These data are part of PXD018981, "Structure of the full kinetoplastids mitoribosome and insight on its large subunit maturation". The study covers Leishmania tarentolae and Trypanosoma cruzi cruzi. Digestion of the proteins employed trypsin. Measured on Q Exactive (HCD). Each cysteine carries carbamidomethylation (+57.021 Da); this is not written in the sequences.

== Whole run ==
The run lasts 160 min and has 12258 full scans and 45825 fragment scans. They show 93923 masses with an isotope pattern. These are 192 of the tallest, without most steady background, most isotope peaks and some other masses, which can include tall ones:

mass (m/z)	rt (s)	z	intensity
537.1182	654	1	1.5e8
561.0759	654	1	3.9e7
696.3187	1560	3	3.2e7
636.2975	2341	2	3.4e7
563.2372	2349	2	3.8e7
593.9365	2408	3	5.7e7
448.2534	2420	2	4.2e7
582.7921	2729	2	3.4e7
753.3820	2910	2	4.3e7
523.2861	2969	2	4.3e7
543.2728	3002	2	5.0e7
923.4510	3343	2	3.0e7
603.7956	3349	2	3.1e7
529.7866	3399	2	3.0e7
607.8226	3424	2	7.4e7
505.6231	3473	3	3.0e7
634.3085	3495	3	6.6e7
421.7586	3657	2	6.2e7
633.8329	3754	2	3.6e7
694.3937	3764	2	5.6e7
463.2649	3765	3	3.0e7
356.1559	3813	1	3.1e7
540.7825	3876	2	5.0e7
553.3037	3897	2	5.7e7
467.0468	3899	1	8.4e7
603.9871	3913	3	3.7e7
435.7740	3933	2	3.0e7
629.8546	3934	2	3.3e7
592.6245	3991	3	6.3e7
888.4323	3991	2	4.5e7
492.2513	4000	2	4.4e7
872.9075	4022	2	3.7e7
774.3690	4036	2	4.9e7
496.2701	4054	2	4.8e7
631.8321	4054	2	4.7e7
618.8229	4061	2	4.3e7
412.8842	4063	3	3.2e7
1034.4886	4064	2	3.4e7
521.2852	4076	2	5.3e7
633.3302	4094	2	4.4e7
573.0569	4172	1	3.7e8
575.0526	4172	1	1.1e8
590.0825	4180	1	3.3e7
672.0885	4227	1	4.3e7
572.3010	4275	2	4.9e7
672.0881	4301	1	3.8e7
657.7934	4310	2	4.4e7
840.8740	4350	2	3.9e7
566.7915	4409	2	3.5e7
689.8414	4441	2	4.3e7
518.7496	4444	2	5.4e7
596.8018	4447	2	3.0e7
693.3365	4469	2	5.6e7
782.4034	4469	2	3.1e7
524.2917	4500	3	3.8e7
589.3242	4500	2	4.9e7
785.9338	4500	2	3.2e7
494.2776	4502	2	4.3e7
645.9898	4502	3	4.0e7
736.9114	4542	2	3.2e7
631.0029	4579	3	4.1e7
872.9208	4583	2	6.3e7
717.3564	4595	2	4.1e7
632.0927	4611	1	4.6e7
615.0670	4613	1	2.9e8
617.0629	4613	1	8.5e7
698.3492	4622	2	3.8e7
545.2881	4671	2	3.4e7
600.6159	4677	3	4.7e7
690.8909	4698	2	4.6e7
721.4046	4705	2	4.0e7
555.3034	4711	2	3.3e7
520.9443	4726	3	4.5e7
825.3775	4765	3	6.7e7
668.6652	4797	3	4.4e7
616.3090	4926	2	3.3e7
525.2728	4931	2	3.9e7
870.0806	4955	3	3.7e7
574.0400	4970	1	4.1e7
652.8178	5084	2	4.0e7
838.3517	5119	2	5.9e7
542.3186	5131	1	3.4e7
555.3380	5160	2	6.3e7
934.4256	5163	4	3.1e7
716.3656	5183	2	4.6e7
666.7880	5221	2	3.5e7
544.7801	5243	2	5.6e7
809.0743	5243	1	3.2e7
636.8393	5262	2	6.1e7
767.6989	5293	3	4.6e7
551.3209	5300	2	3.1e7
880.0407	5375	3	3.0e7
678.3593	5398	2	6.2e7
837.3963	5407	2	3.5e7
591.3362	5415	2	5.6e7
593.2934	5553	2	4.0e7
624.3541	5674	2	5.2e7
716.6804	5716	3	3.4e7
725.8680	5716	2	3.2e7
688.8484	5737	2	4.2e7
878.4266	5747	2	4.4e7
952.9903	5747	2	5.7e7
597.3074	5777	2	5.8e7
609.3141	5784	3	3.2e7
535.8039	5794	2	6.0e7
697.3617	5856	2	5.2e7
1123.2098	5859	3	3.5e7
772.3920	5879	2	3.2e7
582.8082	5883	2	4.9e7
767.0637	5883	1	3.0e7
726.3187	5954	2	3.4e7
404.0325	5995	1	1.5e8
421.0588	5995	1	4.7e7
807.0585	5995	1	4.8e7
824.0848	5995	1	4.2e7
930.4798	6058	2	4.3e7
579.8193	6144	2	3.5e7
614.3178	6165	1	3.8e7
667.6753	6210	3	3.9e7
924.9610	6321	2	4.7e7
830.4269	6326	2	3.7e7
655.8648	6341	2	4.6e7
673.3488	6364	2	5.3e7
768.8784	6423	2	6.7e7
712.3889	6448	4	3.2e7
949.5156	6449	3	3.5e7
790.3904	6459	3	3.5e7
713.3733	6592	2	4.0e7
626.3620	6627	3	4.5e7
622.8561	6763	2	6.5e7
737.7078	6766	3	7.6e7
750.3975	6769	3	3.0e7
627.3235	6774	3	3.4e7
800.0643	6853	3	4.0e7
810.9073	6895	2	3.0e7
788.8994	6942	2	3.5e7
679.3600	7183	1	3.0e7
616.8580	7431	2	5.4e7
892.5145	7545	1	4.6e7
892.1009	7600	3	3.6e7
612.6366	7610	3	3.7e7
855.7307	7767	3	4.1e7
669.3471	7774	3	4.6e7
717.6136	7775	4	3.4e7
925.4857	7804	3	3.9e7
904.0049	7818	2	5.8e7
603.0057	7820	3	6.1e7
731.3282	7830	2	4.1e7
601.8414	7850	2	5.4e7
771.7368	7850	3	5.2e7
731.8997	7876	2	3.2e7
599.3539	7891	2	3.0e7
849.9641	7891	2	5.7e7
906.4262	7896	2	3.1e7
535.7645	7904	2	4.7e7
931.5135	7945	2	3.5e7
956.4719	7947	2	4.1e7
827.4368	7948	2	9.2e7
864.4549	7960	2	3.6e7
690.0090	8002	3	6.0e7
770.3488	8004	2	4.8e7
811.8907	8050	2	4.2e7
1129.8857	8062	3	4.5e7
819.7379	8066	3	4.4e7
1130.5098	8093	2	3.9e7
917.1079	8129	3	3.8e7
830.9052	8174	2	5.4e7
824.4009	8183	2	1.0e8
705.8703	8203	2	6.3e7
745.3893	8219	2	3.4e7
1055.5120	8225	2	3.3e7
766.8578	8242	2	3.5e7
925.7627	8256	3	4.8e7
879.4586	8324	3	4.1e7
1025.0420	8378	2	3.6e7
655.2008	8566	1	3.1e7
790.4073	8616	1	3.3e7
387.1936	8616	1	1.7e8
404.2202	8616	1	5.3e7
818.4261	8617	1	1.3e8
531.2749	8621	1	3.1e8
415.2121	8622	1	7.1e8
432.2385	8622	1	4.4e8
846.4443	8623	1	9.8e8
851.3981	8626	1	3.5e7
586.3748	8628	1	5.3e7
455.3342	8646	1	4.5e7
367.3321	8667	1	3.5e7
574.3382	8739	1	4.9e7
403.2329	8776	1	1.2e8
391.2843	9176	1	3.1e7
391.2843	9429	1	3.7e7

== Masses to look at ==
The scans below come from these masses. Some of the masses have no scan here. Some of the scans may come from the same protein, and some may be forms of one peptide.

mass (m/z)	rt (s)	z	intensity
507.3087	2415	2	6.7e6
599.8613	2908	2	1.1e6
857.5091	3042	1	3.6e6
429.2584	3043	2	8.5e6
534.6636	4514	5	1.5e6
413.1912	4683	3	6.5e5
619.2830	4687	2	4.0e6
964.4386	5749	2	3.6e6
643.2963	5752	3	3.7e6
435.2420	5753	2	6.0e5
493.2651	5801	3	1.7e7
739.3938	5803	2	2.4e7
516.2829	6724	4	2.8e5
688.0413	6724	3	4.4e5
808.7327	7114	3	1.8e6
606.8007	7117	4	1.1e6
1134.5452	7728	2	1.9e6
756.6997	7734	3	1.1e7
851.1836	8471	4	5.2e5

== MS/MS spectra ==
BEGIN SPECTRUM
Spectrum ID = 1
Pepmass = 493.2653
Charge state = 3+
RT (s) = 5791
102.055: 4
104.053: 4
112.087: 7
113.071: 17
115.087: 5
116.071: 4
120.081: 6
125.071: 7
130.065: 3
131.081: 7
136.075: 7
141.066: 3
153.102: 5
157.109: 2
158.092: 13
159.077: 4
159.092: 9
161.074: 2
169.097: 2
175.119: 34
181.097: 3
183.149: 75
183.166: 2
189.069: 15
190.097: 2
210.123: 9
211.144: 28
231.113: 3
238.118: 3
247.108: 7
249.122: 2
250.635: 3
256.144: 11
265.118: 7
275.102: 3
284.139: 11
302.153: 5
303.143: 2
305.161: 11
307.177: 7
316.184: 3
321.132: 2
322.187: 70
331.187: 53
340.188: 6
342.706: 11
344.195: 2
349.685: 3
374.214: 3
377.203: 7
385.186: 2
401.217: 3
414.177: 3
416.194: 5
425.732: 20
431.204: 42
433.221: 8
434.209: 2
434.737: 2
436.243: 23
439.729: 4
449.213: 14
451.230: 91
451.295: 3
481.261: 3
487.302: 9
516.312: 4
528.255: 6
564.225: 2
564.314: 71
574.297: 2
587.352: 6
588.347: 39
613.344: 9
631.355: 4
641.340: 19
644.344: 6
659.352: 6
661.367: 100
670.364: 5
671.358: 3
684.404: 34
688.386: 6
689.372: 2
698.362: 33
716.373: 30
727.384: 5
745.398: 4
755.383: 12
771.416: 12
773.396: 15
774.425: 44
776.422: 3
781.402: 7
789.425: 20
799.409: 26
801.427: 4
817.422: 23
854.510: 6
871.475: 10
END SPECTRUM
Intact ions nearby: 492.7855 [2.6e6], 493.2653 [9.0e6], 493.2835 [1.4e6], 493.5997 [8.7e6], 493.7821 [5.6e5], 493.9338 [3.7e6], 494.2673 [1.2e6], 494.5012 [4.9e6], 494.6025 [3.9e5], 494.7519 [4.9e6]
Leading candidate: EYRPLGTPIEFR
Posterior probability: 99%
Lower-ranked matches: nothing close
From: Enoyl-CoA hydratase/isomerase domain-containing protein (LtaPh_3633800, A0A640KUU3)
Peak labels:
102.055  a1
112.087  immonium R-NH3
120.081  immonium F
131.081  int GT-CO
136.075  immonium Y
141.066  int GT-H2O
157.109  y1-H2O
158.092  y1-NH3
159.077  int GT
175.119  y1
183.149  int PL-CO
211.144  int PL
265.118  a2
275.102  b2-H2O
305.161  y2-NH3
322.187  y2
331.187  y5²⁺
340.188  int PIE
349.685  b6-H2O²⁺
401.217  y7-H2O²⁺
431.204  b3-H2O
433.221  y3-H2O
449.213  b3
451.230  y3
528.255  b4-H2O
564.314  y4
631.355  a5
641.340  b5-H2O
644.344  y5-NH3
659.352  b5
661.367  y5
698.362  b6-H2O
716.373  b6
789.425  a7
799.409  b7-H2O
801.427  y7-H2O
817.422  b7

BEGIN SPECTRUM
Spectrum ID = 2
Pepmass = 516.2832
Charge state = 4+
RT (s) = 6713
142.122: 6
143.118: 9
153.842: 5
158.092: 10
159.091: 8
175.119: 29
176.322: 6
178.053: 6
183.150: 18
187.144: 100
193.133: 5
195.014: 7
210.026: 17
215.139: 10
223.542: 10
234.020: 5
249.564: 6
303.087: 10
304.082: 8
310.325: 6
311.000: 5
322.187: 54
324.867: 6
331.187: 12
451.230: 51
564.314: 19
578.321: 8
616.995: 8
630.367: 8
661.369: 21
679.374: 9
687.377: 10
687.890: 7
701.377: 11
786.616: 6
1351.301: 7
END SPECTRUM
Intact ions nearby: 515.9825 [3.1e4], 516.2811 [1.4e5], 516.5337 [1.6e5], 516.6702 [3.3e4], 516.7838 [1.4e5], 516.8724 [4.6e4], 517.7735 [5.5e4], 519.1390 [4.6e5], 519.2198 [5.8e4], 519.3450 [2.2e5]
Compared with scan 1, this peptide measures about 584.33 Da heavier. Shared peaks include that scan's y1, y2, y3, y4, y5 and y5²⁺.
Leading candidate: TLDVREYRPLGTPIEFR
Posterior probability: 90%
Lower-ranked matches: nothing close
From: Enoyl-CoA hydratase/isomerase domain-containing protein (LtaPh_3633800, A0A640KUU3)
Peak labels:
158.092  y1-NH3
175.119  y1
187.144  a2
215.139  b2
322.187  y2
331.187  y5²⁺
451.230  y3
564.314  y4
578.321  y14³⁺
661.369  y5
701.377  b12²⁺

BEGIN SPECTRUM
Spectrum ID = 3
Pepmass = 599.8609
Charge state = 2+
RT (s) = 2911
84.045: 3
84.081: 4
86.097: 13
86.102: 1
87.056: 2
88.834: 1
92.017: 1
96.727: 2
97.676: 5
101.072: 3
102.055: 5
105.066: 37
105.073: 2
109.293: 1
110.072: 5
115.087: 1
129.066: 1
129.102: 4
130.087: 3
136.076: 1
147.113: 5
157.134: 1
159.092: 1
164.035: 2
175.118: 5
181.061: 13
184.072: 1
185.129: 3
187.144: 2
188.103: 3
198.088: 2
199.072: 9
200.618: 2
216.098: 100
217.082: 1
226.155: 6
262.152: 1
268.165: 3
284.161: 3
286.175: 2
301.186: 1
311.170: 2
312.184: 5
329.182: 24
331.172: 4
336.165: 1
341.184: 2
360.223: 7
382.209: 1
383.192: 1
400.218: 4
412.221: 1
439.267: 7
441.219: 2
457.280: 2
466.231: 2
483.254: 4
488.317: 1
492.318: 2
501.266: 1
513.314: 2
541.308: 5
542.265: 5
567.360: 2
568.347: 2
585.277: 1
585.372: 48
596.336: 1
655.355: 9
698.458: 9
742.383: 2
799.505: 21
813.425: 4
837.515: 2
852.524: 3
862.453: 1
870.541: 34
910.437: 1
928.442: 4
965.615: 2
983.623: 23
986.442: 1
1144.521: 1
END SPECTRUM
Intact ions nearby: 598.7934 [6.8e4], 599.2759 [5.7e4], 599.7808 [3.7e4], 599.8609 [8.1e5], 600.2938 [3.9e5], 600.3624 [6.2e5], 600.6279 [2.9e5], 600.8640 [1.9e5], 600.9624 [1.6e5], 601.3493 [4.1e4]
Leading candidate: SQLATIPKGGVK
Posterior probability: 99%
Lower-ranked matches: nothing close
From: Uncharacterized protein (LtaPh_0305800, A0A640K7D3)
Peak labels:
84.045  immonium Q-NH3
84.081  immonium K-NH3
86.097  immonium L/I
101.072  immonium Q
129.102  y1-H2O
130.087  y1-NH3
147.113  y1
157.134  int LA-CO
185.129  int LA
188.103  a2
198.088  b2-H2O
199.072  b2-NH3
216.098  b2
226.155  int PK
286.175  y3-NH3
301.186  a3
311.170  b3-H2O
329.182  b3
360.223  y4
382.209  b4-H2O
383.192  b4-NH3
400.218  b4
439.267  int PKGGV
483.254  b5-H2O
488.317  y5
492.318  y10²⁺
501.266  b5
568.347  y6-NH3
585.372  y6
596.336  b6-H2O
698.458  y7
799.505  y8
852.524  y9-H2O
870.541  y9
965.615  y10-H2O
983.623  y10
Probably co-isolated: RSSPLNSEDGTITEHR (3+), giving y1 175.118, b3 331.172, y3 441.219, b5 541.308, y4 542.265, b6 655.355, b7 742.383, y7 813.425, y8 928.442, b11 1144.521

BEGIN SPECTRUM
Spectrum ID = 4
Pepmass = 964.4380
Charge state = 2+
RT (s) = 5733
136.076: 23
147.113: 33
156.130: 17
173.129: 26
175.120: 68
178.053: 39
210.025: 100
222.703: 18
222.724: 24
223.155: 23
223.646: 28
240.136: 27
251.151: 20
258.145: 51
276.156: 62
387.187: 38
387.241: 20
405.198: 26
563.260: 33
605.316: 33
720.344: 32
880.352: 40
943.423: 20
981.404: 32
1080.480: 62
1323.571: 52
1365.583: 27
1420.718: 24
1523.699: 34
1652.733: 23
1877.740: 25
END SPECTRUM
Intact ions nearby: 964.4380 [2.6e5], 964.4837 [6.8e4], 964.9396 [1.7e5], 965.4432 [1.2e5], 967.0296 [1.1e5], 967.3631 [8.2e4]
Leading candidate: RGYADMADTVQDTVEEK
Posterior probability: 99%
Lower-ranked matches: nothing close
From: Uncharacterized protein (LtaPh_0305800, A0A640K7D3)
Peak labels:
136.076  immonium Y
147.113  y1
258.145  y2-H2O
276.156  y2
387.187  y3-H2O
405.198  y3
563.260  b5
605.316  y5
720.344  y6
880.352  b8
981.404  b9
1080.480  b10
1323.571  b12
1523.699  b14
1652.733  b15

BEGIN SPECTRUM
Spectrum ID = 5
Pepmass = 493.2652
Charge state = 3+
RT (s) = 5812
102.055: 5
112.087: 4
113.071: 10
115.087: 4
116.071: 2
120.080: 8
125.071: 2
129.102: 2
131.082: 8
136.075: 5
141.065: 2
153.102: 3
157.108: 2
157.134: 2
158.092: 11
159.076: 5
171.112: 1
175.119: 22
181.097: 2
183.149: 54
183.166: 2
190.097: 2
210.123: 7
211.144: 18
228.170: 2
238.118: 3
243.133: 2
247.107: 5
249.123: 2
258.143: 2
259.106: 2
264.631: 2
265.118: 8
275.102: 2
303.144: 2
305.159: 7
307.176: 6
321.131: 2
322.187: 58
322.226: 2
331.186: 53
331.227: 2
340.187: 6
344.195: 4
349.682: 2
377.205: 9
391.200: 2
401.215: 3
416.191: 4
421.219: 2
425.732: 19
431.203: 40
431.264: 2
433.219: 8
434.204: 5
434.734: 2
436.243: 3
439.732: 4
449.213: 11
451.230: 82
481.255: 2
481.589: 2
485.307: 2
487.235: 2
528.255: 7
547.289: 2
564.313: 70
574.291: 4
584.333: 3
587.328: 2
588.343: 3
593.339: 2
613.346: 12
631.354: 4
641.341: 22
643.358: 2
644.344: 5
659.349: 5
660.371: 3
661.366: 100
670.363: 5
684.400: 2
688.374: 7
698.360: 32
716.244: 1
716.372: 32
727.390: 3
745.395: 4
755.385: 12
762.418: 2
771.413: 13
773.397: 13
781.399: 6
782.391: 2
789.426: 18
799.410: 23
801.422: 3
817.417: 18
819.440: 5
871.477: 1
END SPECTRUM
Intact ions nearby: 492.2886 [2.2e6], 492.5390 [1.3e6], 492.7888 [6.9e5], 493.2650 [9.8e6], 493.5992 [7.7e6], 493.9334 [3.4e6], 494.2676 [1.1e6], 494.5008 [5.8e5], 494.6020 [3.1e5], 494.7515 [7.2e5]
Same precursor as scan 1 and at about the same time. Recurring here: scan 1's b6, b7, y1, y2, y3, y4, y5 and y5²⁺.
Leading candidate: EYRPLGTPIEFR
Posterior probability: 99%
Lower-ranked matches: nothing close
From: Enoyl-CoA hydratase/isomerase domain-containing protein (LtaPh_3633800, A0A640KUU3)
Peak labels:
102.055  a1
112.087  immonium R-NH3
120.080  immonium F
131.082  int GT-CO
136.075  immonium Y
141.065  int GT-H2O
157.108  y1-H2O
158.092  y1-NH3
159.076  int GT
171.112  int LG
175.119  y1
183.149  int PL-CO
211.144  int PL
243.133  int IE
264.631  b4-H2O²⁺
265.118  a2
275.102  b2-H2O
305.159  y2-NH3
322.187  y2
331.186  y5²⁺
340.187  int PIE
349.682  b6-H2O²⁺
401.215  y7-H2O²⁺
421.219  a3
431.203  b3-H2O
433.219  y3-H2O
434.204  y3-NH3
449.213  b3
451.230  y3
528.255  b4-H2O
547.289  y4-NH3
564.313  y4
584.333  y10-H2O²⁺
593.339  y10²⁺
631.354  a5
641.341  b5-H2O
643.358  y5-H2O
644.344  y5-NH3
659.349  b5
661.366  y5
688.374  a6
698.360  b6-H2O
716.372  b6
762.418  y6
789.426  a7
799.410  b7-H2O
801.422  y7-H2O
817.417  b7
819.440  y7

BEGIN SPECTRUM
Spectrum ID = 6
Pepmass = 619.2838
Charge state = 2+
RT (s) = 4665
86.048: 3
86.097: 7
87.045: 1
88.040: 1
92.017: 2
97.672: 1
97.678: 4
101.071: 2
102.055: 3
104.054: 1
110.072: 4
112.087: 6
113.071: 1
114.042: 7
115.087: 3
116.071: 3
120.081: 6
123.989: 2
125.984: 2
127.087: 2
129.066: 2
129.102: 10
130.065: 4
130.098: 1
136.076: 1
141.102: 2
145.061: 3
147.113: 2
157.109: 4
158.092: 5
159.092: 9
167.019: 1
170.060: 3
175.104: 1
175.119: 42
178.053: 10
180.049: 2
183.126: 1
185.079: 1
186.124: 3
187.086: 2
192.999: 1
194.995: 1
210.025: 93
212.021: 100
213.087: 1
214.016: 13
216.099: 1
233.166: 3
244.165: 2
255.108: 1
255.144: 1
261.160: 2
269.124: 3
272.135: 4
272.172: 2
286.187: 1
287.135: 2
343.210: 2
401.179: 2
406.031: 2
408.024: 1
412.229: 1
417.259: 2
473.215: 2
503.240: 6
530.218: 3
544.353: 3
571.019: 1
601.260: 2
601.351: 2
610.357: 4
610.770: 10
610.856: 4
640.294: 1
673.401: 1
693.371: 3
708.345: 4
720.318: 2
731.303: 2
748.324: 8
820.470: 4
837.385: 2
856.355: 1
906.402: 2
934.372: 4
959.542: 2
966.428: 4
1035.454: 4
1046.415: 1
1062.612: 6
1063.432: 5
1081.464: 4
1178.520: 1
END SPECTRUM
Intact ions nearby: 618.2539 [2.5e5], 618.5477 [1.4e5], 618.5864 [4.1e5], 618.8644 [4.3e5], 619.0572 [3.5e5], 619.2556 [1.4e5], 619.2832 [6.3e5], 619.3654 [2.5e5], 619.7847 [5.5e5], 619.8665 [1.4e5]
Leading candidate: RDEEAFWER
Posterior probability: 99%
Lower-ranked matches: nothing close
From: Uncharacterized protein (LtaPh_0305800, A0A640K7D3)
Peak labels:
88.040  immonium D
102.055  immonium E
112.087  immonium R-NH3
120.081  immonium F
157.109  y1-H2O
158.092  y1-NH3
159.092  immonium W
175.119  y1
255.108  b2-NH3
272.135  b2
287.135  y2-NH3
401.179  b3
473.215  y3-NH3
530.218  b4
601.260  b5
610.770  parent-NH3²⁺
708.345  y5
731.303  b6-NH3
748.324  b6
837.385  y6
966.428  y7
1035.454  a8
1046.415  b8-NH3
1063.432  b8
1081.464  y8

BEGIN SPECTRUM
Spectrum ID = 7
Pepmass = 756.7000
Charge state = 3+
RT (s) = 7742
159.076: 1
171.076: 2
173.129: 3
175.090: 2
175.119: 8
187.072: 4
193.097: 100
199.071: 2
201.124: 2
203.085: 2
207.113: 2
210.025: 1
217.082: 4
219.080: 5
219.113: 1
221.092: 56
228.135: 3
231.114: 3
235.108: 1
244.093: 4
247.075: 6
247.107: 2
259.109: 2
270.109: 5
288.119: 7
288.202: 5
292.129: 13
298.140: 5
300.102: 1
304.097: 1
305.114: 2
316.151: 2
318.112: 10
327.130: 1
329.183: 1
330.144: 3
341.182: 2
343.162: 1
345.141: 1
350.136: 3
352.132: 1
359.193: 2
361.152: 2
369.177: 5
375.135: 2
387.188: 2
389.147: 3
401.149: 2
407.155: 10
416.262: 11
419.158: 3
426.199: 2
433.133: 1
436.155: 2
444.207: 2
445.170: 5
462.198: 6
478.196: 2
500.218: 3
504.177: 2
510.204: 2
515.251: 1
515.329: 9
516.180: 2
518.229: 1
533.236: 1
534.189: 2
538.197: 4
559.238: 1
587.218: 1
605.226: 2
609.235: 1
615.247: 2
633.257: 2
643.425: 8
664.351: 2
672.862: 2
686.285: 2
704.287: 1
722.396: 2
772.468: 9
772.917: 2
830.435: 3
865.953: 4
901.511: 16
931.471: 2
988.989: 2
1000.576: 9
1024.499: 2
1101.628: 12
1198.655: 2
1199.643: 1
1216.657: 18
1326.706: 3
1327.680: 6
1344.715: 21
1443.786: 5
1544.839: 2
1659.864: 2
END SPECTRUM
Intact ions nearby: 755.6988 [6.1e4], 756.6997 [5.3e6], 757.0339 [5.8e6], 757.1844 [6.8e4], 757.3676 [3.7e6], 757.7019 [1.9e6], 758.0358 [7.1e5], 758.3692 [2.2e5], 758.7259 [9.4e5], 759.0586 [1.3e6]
Leading candidate: GYADMADTVQDTVEEKVQLR
Posterior probability: 99%
Lower-ranked matches: nothing close
From: Uncharacterized protein (LtaPh_0305800, A0A640K7D3)
Peak labels:
159.076  int AD-CO
173.129  int TV-CO
175.119  y1
187.072  int AD
193.097  a2
199.071  int DT-H2O
201.124  int TV
203.085  b2-H2O
207.113  int YA-CO
217.082  int DT
219.080  int DM-CO
221.092  b2
228.135  int VQ
235.108  int YA
244.093  int QD
247.075  int DM
270.109  int ADT-H2O
288.119  int ADT
288.202  y2
292.129  b3
298.140  int DTV-H2O
316.151  int DTV
318.112  int ADM
327.130  int QDT-H2O
329.183  int TVQ
343.162  int VQD
345.141  int QDT
350.136  int YAD
369.177  int EEK-H2O
387.188  int EEK
389.147  b4-H2O
407.155  b4
416.262  y3
419.158  int MADT
444.207  int DTVQ
510.204  a5
515.329  y4
538.197  b5
609.235  b6
643.425  y5
664.351  y11-NH3²⁺
672.862  y11²⁺
722.396  y12²⁺
772.468  y6
772.917  y13²⁺
830.435  y14²⁺
865.953  y15²⁺
901.511  y7
931.471  y16²⁺
988.989  y17²⁺
1000.576  y8
1024.499  y18²⁺
1101.628  y9
1198.655  y10-H2O
1216.657  y10
1326.706  y11-H2O
1327.680  y11-NH3
1344.715  y11
1443.786  y12
1544.839  y13
1659.864  y14

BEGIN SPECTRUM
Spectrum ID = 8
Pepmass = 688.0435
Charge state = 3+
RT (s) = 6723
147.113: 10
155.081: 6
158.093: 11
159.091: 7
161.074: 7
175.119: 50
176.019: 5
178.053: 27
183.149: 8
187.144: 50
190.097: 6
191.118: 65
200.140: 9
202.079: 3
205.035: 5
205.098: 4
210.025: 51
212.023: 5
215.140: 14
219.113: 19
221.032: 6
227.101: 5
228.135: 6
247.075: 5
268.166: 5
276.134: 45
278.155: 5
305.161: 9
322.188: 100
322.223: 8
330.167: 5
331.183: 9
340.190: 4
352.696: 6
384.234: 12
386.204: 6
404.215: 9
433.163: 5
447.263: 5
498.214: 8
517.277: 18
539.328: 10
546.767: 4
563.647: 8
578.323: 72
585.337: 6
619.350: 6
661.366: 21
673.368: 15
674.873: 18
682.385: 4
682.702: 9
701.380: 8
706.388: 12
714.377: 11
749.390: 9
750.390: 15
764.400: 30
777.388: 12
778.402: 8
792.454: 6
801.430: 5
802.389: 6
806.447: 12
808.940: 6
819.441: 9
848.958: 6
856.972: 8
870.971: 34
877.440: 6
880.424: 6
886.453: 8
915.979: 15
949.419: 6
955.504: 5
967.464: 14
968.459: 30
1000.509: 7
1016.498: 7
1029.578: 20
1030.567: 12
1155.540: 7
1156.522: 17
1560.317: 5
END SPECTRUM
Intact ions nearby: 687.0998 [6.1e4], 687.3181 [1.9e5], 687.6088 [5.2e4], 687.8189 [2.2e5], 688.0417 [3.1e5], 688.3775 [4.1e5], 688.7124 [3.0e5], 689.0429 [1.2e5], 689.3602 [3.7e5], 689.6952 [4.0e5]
Same neutral mass as scan 2, at another charge and at about the same time. Recurring here: scan 2's b2, b12²⁺, y1, y2, y5 and y14³⁺.
Leading candidate: TLDVREYRPLGTPIEFR
Posterior probability: 99%
Lower-ranked matches: nothing close
From: Enoyl-CoA hydratase/isomerase domain-containing protein (LtaPh_3633800, A0A640KUU3)
Peak labels:
158.093  y1-NH3
175.119  y1
187.144  a2
215.140  b2
268.166  int PLG
305.161  y2-NH3
322.188  y2
330.167  b3
340.190  int PIE
517.277  b8²⁺
578.323  y14³⁺
585.337  b5
661.366  y5
674.873  y11²⁺
701.380  b12²⁺
714.377  b6
801.430  y7-H2O
806.447  b14²⁺
808.940  y13-NH3²⁺
819.441  y7
870.971  b15²⁺
877.440  b7
915.979  y15-NH3²⁺
1029.578  y9
Probably co-isolated: AFGMSMMTIQEK (2+), giving y1 147.113, b2 219.113, b3 276.134, y3 404.215, y6 749.390, y7 880.424, y8 967.464

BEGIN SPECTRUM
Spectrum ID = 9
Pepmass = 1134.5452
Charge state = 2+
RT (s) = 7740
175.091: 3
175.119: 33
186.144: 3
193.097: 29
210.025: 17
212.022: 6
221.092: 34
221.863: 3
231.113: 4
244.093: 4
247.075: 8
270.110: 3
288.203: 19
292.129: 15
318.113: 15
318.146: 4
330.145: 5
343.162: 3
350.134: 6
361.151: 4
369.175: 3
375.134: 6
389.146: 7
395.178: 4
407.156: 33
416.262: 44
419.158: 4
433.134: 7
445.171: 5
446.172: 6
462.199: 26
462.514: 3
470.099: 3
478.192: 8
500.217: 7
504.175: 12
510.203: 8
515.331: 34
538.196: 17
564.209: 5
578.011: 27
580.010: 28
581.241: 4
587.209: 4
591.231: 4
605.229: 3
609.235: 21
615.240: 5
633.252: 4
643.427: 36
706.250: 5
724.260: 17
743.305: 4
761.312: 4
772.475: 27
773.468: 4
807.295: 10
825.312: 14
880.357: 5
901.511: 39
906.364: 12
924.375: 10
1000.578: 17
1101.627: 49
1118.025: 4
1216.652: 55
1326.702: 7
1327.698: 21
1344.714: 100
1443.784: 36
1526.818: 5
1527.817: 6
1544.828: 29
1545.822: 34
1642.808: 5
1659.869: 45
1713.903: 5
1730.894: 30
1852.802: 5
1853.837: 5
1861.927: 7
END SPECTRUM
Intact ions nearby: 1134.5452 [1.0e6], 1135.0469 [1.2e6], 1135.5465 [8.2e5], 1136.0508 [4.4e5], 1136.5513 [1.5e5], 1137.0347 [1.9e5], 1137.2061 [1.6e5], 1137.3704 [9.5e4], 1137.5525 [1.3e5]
The same neutral mass as scan 7, in a different charge state and at about the same time. Shared peaks include scan 7's y7, y8, y9, y10, y11, y12, y13 and y14.
Leading candidate: GYADMADTVQDTVEEKVQLR
Posterior probability: 99%
Lower-ranked matches: nothing close
From: Uncharacterized protein (LtaPh_0305800, A0A640K7D3)
Peak labels:
175.119  y1
193.097  a2
221.092  b2
244.093  int QD
247.075  int DM
288.203  y2
292.129  b3
318.113  int ADM
343.162  int VQD
350.134  int YAD
389.146  b4-H2O
407.156  b4
416.262  y3
419.158  int MADT
510.203  a5
515.331  y4
538.196  b5
581.241  a6
609.235  b6
643.427  y5
706.250  b7-H2O
724.260  b7
772.475  y6
807.295  b8-H2O
825.312  b8
901.511  y7
906.364  b9-H2O
924.375  b9
1000.578  y8
1101.627  y9
1216.652  y10
1326.702  y11-H2O
1327.698  y11-NH3
1344.714  y11
1443.784  y12
1526.818  y13-H2O
1527.817  y13-H2O 13C
1544.828  y13
1545.822  y13 13C
1659.869  y14
1730.894  y15
1861.927  y16

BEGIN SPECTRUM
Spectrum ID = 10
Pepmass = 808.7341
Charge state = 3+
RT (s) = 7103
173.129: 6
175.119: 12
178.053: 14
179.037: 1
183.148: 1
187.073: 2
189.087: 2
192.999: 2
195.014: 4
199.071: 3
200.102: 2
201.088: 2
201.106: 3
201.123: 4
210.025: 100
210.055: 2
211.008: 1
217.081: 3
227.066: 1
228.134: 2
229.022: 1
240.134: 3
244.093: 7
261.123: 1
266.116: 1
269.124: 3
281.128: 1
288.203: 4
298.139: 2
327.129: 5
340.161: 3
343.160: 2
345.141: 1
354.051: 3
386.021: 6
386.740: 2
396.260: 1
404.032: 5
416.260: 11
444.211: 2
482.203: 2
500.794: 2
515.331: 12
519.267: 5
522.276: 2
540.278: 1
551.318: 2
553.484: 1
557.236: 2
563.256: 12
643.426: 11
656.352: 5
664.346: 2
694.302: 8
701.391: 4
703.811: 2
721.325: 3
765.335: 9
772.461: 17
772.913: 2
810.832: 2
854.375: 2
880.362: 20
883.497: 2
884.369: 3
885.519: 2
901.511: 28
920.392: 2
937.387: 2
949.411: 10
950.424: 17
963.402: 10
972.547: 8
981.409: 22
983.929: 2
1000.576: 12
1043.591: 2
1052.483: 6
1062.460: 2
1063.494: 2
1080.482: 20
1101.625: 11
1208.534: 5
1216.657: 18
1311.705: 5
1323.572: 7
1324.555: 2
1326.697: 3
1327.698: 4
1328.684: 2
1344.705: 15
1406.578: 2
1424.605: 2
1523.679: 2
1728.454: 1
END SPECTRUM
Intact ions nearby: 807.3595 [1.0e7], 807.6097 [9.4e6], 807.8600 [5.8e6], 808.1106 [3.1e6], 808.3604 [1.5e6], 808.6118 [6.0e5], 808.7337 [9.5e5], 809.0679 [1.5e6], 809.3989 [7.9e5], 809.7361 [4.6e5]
Against scan 7, this peptide measures about 156.10 Da heavier. The peaks in common include that scan's y5, y6, y7, y8, y9, y10, y11 and y13²⁺. Shifted by that mass: scan 7's b4 to 563.256 (b5 here), b5 to 694.302 (b6 here), b6 to 765.335 (b7 here).
Leading candidate: RGYADMADTVQDTVEEKVQLR
Posterior probability: 99%
Lower-ranked matches: nothing close
From: Uncharacterized protein (LtaPh_0305800, A0A640K7D3)
Peak labels:
173.129  int TV-CO
175.119  y1
187.073  int AD
189.087  int DT-CO
199.071  int DT-H2O
201.123  int TV
217.081  int DT
228.134  int VQ
244.093  int QD
288.203  y2
327.129  int QDT-H2O
343.160  int VQD
345.141  int QDT
386.740  y6²⁺
416.260  y3
444.211  int DTVQ
482.203  b9-H2O²⁺
500.794  y8²⁺
515.331  y4
551.318  y9²⁺
563.256  b5
643.426  y5
664.346  y11-NH3²⁺
694.302  b6
703.811  b13-H2O²⁺
765.335  b7
772.461  y6
772.913  y13²⁺
880.362  b8
883.497  y7-H2O
901.511  y7
963.402  b9-H2O
981.409  b9
1000.576  y8
1052.483  a10
1062.460  b10-H2O
1080.482  b10
1101.625  y9
1208.534  b11
1216.657  y10
1323.572  b12
1326.697  y11-H2O
1327.698  y11-NH3
1344.705  y11
1424.605  b13
1523.679  b14

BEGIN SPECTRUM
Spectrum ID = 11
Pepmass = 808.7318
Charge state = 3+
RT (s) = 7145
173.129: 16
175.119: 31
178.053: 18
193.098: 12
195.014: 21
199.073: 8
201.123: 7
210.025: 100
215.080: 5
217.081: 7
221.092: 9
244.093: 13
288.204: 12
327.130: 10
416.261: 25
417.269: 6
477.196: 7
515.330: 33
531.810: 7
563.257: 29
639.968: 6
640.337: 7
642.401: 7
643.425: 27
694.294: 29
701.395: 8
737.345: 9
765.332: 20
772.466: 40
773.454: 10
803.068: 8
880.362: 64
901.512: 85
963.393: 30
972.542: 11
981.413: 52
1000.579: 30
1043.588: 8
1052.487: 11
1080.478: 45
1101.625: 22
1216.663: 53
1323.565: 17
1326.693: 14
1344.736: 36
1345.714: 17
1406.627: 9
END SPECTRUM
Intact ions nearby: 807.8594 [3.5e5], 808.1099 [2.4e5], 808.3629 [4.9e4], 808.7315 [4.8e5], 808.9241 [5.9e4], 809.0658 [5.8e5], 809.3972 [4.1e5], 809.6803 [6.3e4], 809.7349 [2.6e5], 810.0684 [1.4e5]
Same precursor as scan 10. Shared peaks include that scan's y3, y4, y5, y6, y7, y8, y9 and y10.
Leading candidate: RGYADMADTVQDTVEEKVQLR
Posterior probability: 99%
Lower-ranked matches: nothing close
From: Uncharacterized protein (LtaPh_0305800, A0A640K7D3)
Peak labels:
173.129  int TV-CO
175.119  y1
193.098  int GY-CO
199.073  int DT-H2O
201.123  int TV
217.081  int DT
221.092  int GY
244.093  int QD
288.204  y2
416.261  y3
515.330  y4
563.257  b5
643.425  y5
694.294  b6
737.345  a7
765.332  b7
772.466  y6
880.362  b8
901.512  y7
963.393  b9-H2O
981.413  b9
1000.579  y8
1052.487  a10
1080.478  b10
1101.625  y9
1216.663  y10
1323.565  b12
1326.693  y11-H2O

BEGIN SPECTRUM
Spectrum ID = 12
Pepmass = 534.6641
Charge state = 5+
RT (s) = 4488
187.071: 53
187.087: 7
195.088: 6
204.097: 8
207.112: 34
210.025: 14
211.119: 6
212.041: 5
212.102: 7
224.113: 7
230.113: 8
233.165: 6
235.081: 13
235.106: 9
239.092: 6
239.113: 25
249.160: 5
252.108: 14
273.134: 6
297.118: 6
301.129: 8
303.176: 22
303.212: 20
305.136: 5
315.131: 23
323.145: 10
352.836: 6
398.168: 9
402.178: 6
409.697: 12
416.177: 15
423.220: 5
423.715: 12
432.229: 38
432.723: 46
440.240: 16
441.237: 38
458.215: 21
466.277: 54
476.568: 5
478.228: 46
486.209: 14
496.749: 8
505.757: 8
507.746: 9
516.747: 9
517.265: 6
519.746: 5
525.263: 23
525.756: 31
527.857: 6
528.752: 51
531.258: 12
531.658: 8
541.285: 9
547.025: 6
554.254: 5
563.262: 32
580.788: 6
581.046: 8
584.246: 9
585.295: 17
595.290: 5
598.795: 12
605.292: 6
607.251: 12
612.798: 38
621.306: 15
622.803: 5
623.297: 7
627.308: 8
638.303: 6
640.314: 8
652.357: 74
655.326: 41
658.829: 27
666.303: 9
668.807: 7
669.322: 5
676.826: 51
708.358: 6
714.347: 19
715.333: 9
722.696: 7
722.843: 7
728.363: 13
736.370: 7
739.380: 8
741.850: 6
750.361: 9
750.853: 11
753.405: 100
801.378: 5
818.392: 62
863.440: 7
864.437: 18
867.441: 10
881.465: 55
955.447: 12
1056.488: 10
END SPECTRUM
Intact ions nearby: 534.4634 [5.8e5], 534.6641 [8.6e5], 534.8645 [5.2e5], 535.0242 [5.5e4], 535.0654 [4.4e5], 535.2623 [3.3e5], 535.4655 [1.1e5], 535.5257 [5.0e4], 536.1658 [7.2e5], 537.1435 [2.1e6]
Leading candidate: YANHPNRQSGVQFLTHYNTHQR picked at isotope +1
Posterior probability: 99%
Lower-ranked matches: nothing close
From: Enoyl-CoA hydratase/isomerase domain-containing protein (LtaPh_3633800, A0A640KUU3)
Peak labels:
207.112  a2
235.106  b2
303.176  y2
323.145  int ANH
352.836  y8³⁺
402.178  int THY
409.697  y6²⁺
440.240  y3
458.215  a4
478.228  y7²⁺
486.209  b4
519.746  y8-H2O²⁺
528.752  y8²⁺
541.285  y4
554.254  b10-H2O²⁺
563.262  b10²⁺
585.295  y9²⁺
612.798  b11²⁺
638.303  y5-NH3
640.314  int PNRQSG
655.326  y5
658.829  y10²⁺
676.826  b12²⁺
714.347  y11-NH3²⁺
728.363  y18³⁺
741.850  b13-NH3²⁺
750.361  b13²⁺
818.392  y6
955.447  y7
1056.488  y8

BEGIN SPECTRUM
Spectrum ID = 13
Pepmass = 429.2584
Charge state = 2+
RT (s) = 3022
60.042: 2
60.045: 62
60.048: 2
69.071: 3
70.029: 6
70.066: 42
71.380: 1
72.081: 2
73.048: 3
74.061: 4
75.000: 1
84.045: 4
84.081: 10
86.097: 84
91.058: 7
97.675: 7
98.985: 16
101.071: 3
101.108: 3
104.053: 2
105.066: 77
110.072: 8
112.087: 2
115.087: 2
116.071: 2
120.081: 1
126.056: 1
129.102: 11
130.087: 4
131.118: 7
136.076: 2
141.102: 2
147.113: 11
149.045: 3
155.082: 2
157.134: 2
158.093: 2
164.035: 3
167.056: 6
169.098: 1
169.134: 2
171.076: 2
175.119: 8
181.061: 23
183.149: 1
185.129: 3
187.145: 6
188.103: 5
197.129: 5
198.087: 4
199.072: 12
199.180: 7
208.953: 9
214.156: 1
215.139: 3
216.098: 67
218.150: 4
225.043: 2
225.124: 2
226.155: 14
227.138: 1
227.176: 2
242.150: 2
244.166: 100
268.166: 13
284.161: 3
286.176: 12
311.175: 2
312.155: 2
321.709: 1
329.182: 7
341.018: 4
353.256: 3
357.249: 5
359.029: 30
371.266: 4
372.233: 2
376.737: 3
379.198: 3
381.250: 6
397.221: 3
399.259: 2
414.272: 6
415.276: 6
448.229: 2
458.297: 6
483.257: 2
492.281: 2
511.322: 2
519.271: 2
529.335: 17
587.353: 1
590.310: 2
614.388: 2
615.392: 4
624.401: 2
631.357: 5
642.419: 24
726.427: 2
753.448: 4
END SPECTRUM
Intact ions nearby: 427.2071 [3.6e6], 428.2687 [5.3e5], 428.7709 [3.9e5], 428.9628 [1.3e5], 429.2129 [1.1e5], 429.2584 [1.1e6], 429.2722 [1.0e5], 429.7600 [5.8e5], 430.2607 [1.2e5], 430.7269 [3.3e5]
Against scan 3, the neutral mass is about 341.21 Da lighter. Shared peaks include that scan's b2, b3 and y1. Shifted by that mass: scan 3's y6 to 244.166 (y2 here), y7 to 357.249 (y3 here), y8 to 458.297 (y4 here), y9 to 529.335 (y5 here), y10 to 642.419 (y6 here).
Leading candidate: SQLATIPK
Posterior probability: 99%
Lower-ranked matches: nothing close
From: Uncharacterized protein (LtaPh_0305800, A0A640K7D3)
Peak labels:
60.045  a1
70.066  immonium P
74.061  immonium T
84.045  immonium Q-NH3
84.081  immonium K-NH3
86.097  immonium L/I
101.071  immonium Q
101.108  immonium K
129.102  y1-H2O
130.087  y1-NH3
147.113  y1
157.134  int LA-CO
185.129  int LA
187.145  int TI-CO
188.103  a2
197.129  int TI-H2O
198.087  b2-H2O
199.072  b2-NH3
214.156  int QL-CO
215.139  int TI
216.098  b2
226.155  y2-H2O
227.138  y2-NH3
242.150  int QL
244.166  y2
268.166  int LAT-H2O
286.176  int LAT
311.175  b3-H2O
312.155  b3-NH3
329.182  b3
357.249  y3
376.737  y7-H2O²⁺
399.259  int LATI
458.297  y4
483.257  b5-H2O
511.322  y5-H2O
529.335  y5
642.419  y6
753.448  y7-NH3

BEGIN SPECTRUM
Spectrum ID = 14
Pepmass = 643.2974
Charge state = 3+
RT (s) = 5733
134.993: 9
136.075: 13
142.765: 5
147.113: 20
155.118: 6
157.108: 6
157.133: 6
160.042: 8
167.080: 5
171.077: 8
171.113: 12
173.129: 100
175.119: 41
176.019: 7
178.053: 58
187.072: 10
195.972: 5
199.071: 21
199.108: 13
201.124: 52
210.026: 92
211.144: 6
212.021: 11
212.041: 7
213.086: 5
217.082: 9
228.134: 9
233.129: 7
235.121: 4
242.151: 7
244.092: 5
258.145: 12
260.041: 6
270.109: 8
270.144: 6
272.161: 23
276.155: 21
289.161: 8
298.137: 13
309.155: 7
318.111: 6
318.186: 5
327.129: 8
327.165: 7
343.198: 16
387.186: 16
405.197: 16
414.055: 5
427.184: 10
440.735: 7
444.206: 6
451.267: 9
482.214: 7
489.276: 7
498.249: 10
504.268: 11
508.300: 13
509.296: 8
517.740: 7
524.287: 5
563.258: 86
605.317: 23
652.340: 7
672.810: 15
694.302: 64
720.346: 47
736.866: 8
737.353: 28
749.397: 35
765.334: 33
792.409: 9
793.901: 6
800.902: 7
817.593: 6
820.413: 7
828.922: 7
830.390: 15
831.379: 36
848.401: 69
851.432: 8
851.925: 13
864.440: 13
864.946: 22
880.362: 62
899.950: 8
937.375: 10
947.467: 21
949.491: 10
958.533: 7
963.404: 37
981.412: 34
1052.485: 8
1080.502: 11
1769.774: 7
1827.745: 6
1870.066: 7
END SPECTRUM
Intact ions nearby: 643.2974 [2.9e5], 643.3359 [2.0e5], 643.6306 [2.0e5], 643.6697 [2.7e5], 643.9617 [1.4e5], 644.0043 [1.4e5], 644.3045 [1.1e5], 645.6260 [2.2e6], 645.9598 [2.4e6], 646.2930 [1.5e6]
Same neutral mass as scan 4, at another charge and at about the same time. The peaks in common include scan 4's b5, b8, b9, y1, y2, y3, y5 and y6.
Leading candidate: RGYADMADTVQDTVEEK
Posterior probability: 99%
Lower-ranked matches: nothing close
From: Uncharacterized protein (LtaPh_0305800, A0A640K7D3)
Peak labels:
136.075  immonium Y
147.113  y1
258.145  y2-H2O
276.155  y2
318.111  int ADM
387.186  y3-H2O
405.197  y3
444.206  int DTVQ
504.268  y4
563.258  b5
605.317  y5
694.302  b6
720.346  y6
765.334  b7
830.390  y7-H2O
831.379  y7-NH3
848.401  y7
880.362  b8
947.467  y8
963.404  b9-H2O
981.412  b9

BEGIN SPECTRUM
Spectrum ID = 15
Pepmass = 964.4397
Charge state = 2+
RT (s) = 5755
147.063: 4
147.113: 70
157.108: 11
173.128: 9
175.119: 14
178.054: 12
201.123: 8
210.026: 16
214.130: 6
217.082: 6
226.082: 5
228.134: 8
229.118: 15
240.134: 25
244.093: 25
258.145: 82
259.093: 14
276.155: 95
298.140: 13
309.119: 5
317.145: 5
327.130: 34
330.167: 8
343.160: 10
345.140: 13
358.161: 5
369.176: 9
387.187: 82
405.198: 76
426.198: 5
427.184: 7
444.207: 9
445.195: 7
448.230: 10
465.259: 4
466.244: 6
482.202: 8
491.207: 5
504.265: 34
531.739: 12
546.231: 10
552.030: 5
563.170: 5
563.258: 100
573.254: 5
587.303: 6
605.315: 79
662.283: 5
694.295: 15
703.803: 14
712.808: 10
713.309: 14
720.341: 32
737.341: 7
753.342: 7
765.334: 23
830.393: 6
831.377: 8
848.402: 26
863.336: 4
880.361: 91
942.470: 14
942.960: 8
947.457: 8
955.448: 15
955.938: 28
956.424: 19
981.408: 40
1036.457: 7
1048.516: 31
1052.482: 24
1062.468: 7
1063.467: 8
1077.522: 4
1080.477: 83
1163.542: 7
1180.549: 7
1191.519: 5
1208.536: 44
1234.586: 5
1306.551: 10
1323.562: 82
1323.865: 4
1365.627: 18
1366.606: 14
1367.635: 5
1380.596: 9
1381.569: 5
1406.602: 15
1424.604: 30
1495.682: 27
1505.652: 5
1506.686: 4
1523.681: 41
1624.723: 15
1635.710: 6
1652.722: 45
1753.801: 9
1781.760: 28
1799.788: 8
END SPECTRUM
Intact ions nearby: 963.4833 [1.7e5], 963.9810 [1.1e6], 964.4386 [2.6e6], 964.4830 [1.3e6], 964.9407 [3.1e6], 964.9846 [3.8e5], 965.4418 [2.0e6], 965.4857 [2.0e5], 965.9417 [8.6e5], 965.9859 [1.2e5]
The same precursor as scan 4 and at about the same time. The peaks in common include that scan's b12, b14, b15, y1, y2, y3, y5 and y6.
Leading candidate: RGYADMADTVQDTVEEK
Posterior probability: 99%
Lower-ranked matches: nothing close
From: Uncharacterized protein (LtaPh_0305800, A0A640K7D3)
Peak labels:
147.113  y1
173.128  int TV-CO
201.123  int TV
214.130  b2
217.082  int DT
228.134  int VQ
229.118  int VE
244.093  int QD
258.145  y2-H2O
259.093  int EE
276.155  y2
327.130  int QDT-H2O
330.167  int TVE
343.160  int VQD
345.140  int QDT
358.161  int VEE
387.187  y3-H2O
405.198  y3
444.207  int DTVQ
445.195  int DTVE
448.230  b4
482.202  b9-H2O²⁺
491.207  b9²⁺
504.265  y4
531.739  b10-H2O²⁺
546.231  b5-NH3
563.258  b5
587.303  y5-H2O
605.315  y5
662.283  b12²⁺
694.295  b6
703.803  b13-H2O²⁺
712.808  b13²⁺
713.309  b13²⁺ 13C
720.341  y6
737.341  a7
753.342  b14-H2O²⁺
765.334  b7
830.393  y7-H2O
831.377  y7-NH3
848.402  y7
863.336  b8-NH3
880.361  b8
981.408  b9
1048.516  y9
1052.482  a10
1062.468  b10-H2O
1063.467  b10-H2O 13C
1080.477  b10
1163.542  y10
1191.519  b11-NH3
1208.536  b11
1234.586  y11
1323.562  b12
1365.627  y12
1406.602  b13-H2O
1424.604  b13
1495.682  a14
1523.681  b14
1624.723  a15
1652.722  b15
1781.760  b16

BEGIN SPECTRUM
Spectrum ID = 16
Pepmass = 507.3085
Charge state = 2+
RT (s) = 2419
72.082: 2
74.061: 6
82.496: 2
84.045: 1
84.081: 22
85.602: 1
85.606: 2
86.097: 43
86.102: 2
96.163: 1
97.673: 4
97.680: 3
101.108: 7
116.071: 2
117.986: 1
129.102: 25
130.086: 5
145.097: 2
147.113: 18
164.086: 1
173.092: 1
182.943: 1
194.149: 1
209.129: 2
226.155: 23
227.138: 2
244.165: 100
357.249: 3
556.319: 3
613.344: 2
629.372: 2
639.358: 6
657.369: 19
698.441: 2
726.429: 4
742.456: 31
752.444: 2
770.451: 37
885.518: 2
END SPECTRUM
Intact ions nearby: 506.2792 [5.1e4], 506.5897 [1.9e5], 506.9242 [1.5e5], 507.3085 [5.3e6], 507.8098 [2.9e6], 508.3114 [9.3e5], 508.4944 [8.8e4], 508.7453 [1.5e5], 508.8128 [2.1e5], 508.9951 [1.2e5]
Compared with scan 13, the neutral mass is about 156.10 Da heavier. Shared peaks include scan 13's y1, y2 and y3.
Leading candidate: RSQLATIPK
Posterior probability: 98%
Lower-ranked matches: nothing close
From: Uncharacterized protein (LtaPh_0305800, A0A640K7D3)
Peak labels:
74.061  immonium T
84.045  immonium Q-NH3
84.081  immonium K-NH3
86.097  immonium L/I
101.108  immonium K
129.102  y1-H2O
130.086  y1-NH3
145.097  int AT-CO
147.113  y1
173.092  int AT
226.155  y2-H2O
227.138  y2-NH3
244.165  y2
357.249  y3
556.319  b5
629.372  a6
639.358  b6-H2O
657.369  b6
742.456  a7
752.444  b7-H2O
770.451  b7

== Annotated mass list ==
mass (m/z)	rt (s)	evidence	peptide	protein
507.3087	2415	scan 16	RSQLATIPK	Uncharacterized protein (A0A640K7D3)
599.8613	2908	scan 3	SQLATIPKGGVK	Uncharacterized protein (A0A640K7D3)
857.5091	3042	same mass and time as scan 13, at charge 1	SQLATIPK	Uncharacterized protein (A0A640K7D3)
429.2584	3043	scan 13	SQLATIPK	Uncharacterized protein (A0A640K7D3)
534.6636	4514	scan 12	YANHPNRQSGVQFLTHYNTHQR picked at isotope +1	Enoyl-CoA hydratase/isomerase domain-containing protein (A0A640KUU3)
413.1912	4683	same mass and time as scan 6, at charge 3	RDEEAFWER	Uncharacterized protein (A0A640K7D3)
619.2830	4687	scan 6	RDEEAFWER	Uncharacterized protein (A0A640K7D3)
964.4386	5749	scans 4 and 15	RGYADMADTVQDTVEEK	Uncharacterized protein (A0A640K7D3)
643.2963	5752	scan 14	RGYADMADTVQDTVEEK	Uncharacterized protein (A0A640K7D3)
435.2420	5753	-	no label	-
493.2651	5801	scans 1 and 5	EYRPLGTPIEFR	Enoyl-CoA hydratase/isomerase domain-containing protein (A0A640KUU3)
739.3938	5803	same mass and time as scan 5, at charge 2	EYRPLGTPIEFR	Enoyl-CoA hydratase/isomerase domain-containing protein (A0A640KUU3)
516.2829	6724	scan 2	TLDVREYRPLGTPIEFR	Enoyl-CoA hydratase/isomerase domain-containing protein (A0A640KUU3)
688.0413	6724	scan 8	TLDVREYRPLGTPIEFR	Enoyl-CoA hydratase/isomerase domain-containing protein (A0A640KUU3)
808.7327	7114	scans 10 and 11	RGYADMADTVQDTVEEKVQLR	Uncharacterized protein (A0A640K7D3)
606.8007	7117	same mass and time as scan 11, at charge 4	RGYADMADTVQDTVEEKVQLR	Uncharacterized protein (A0A640K7D3)
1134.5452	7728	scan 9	GYADMADTVQDTVEEKVQLR	Uncharacterized protein (A0A640K7D3)
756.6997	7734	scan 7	GYADMADTVQDTVEEKVQLR	Uncharacterized protein (A0A640K7D3)
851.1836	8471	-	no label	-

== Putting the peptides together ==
- Scans 1, 2, 5, 8 and 12: 3 peptides of Enoyl-CoA hydratase/isomerase domain-containing protein (LtaPh_3633800, A0A640KUU3). These scans cover residues 39-55 and 60-81 of its 1170 residues.
- Scans 3, 4, 6, 7, 9, 10, 11, 13, 14, 15 and 16: 7 peptides of Uncharacterized protein (LtaPh_0305800, A0A640K7D3). These scans cover residues 338-346 and 352-385 of its 388 residues.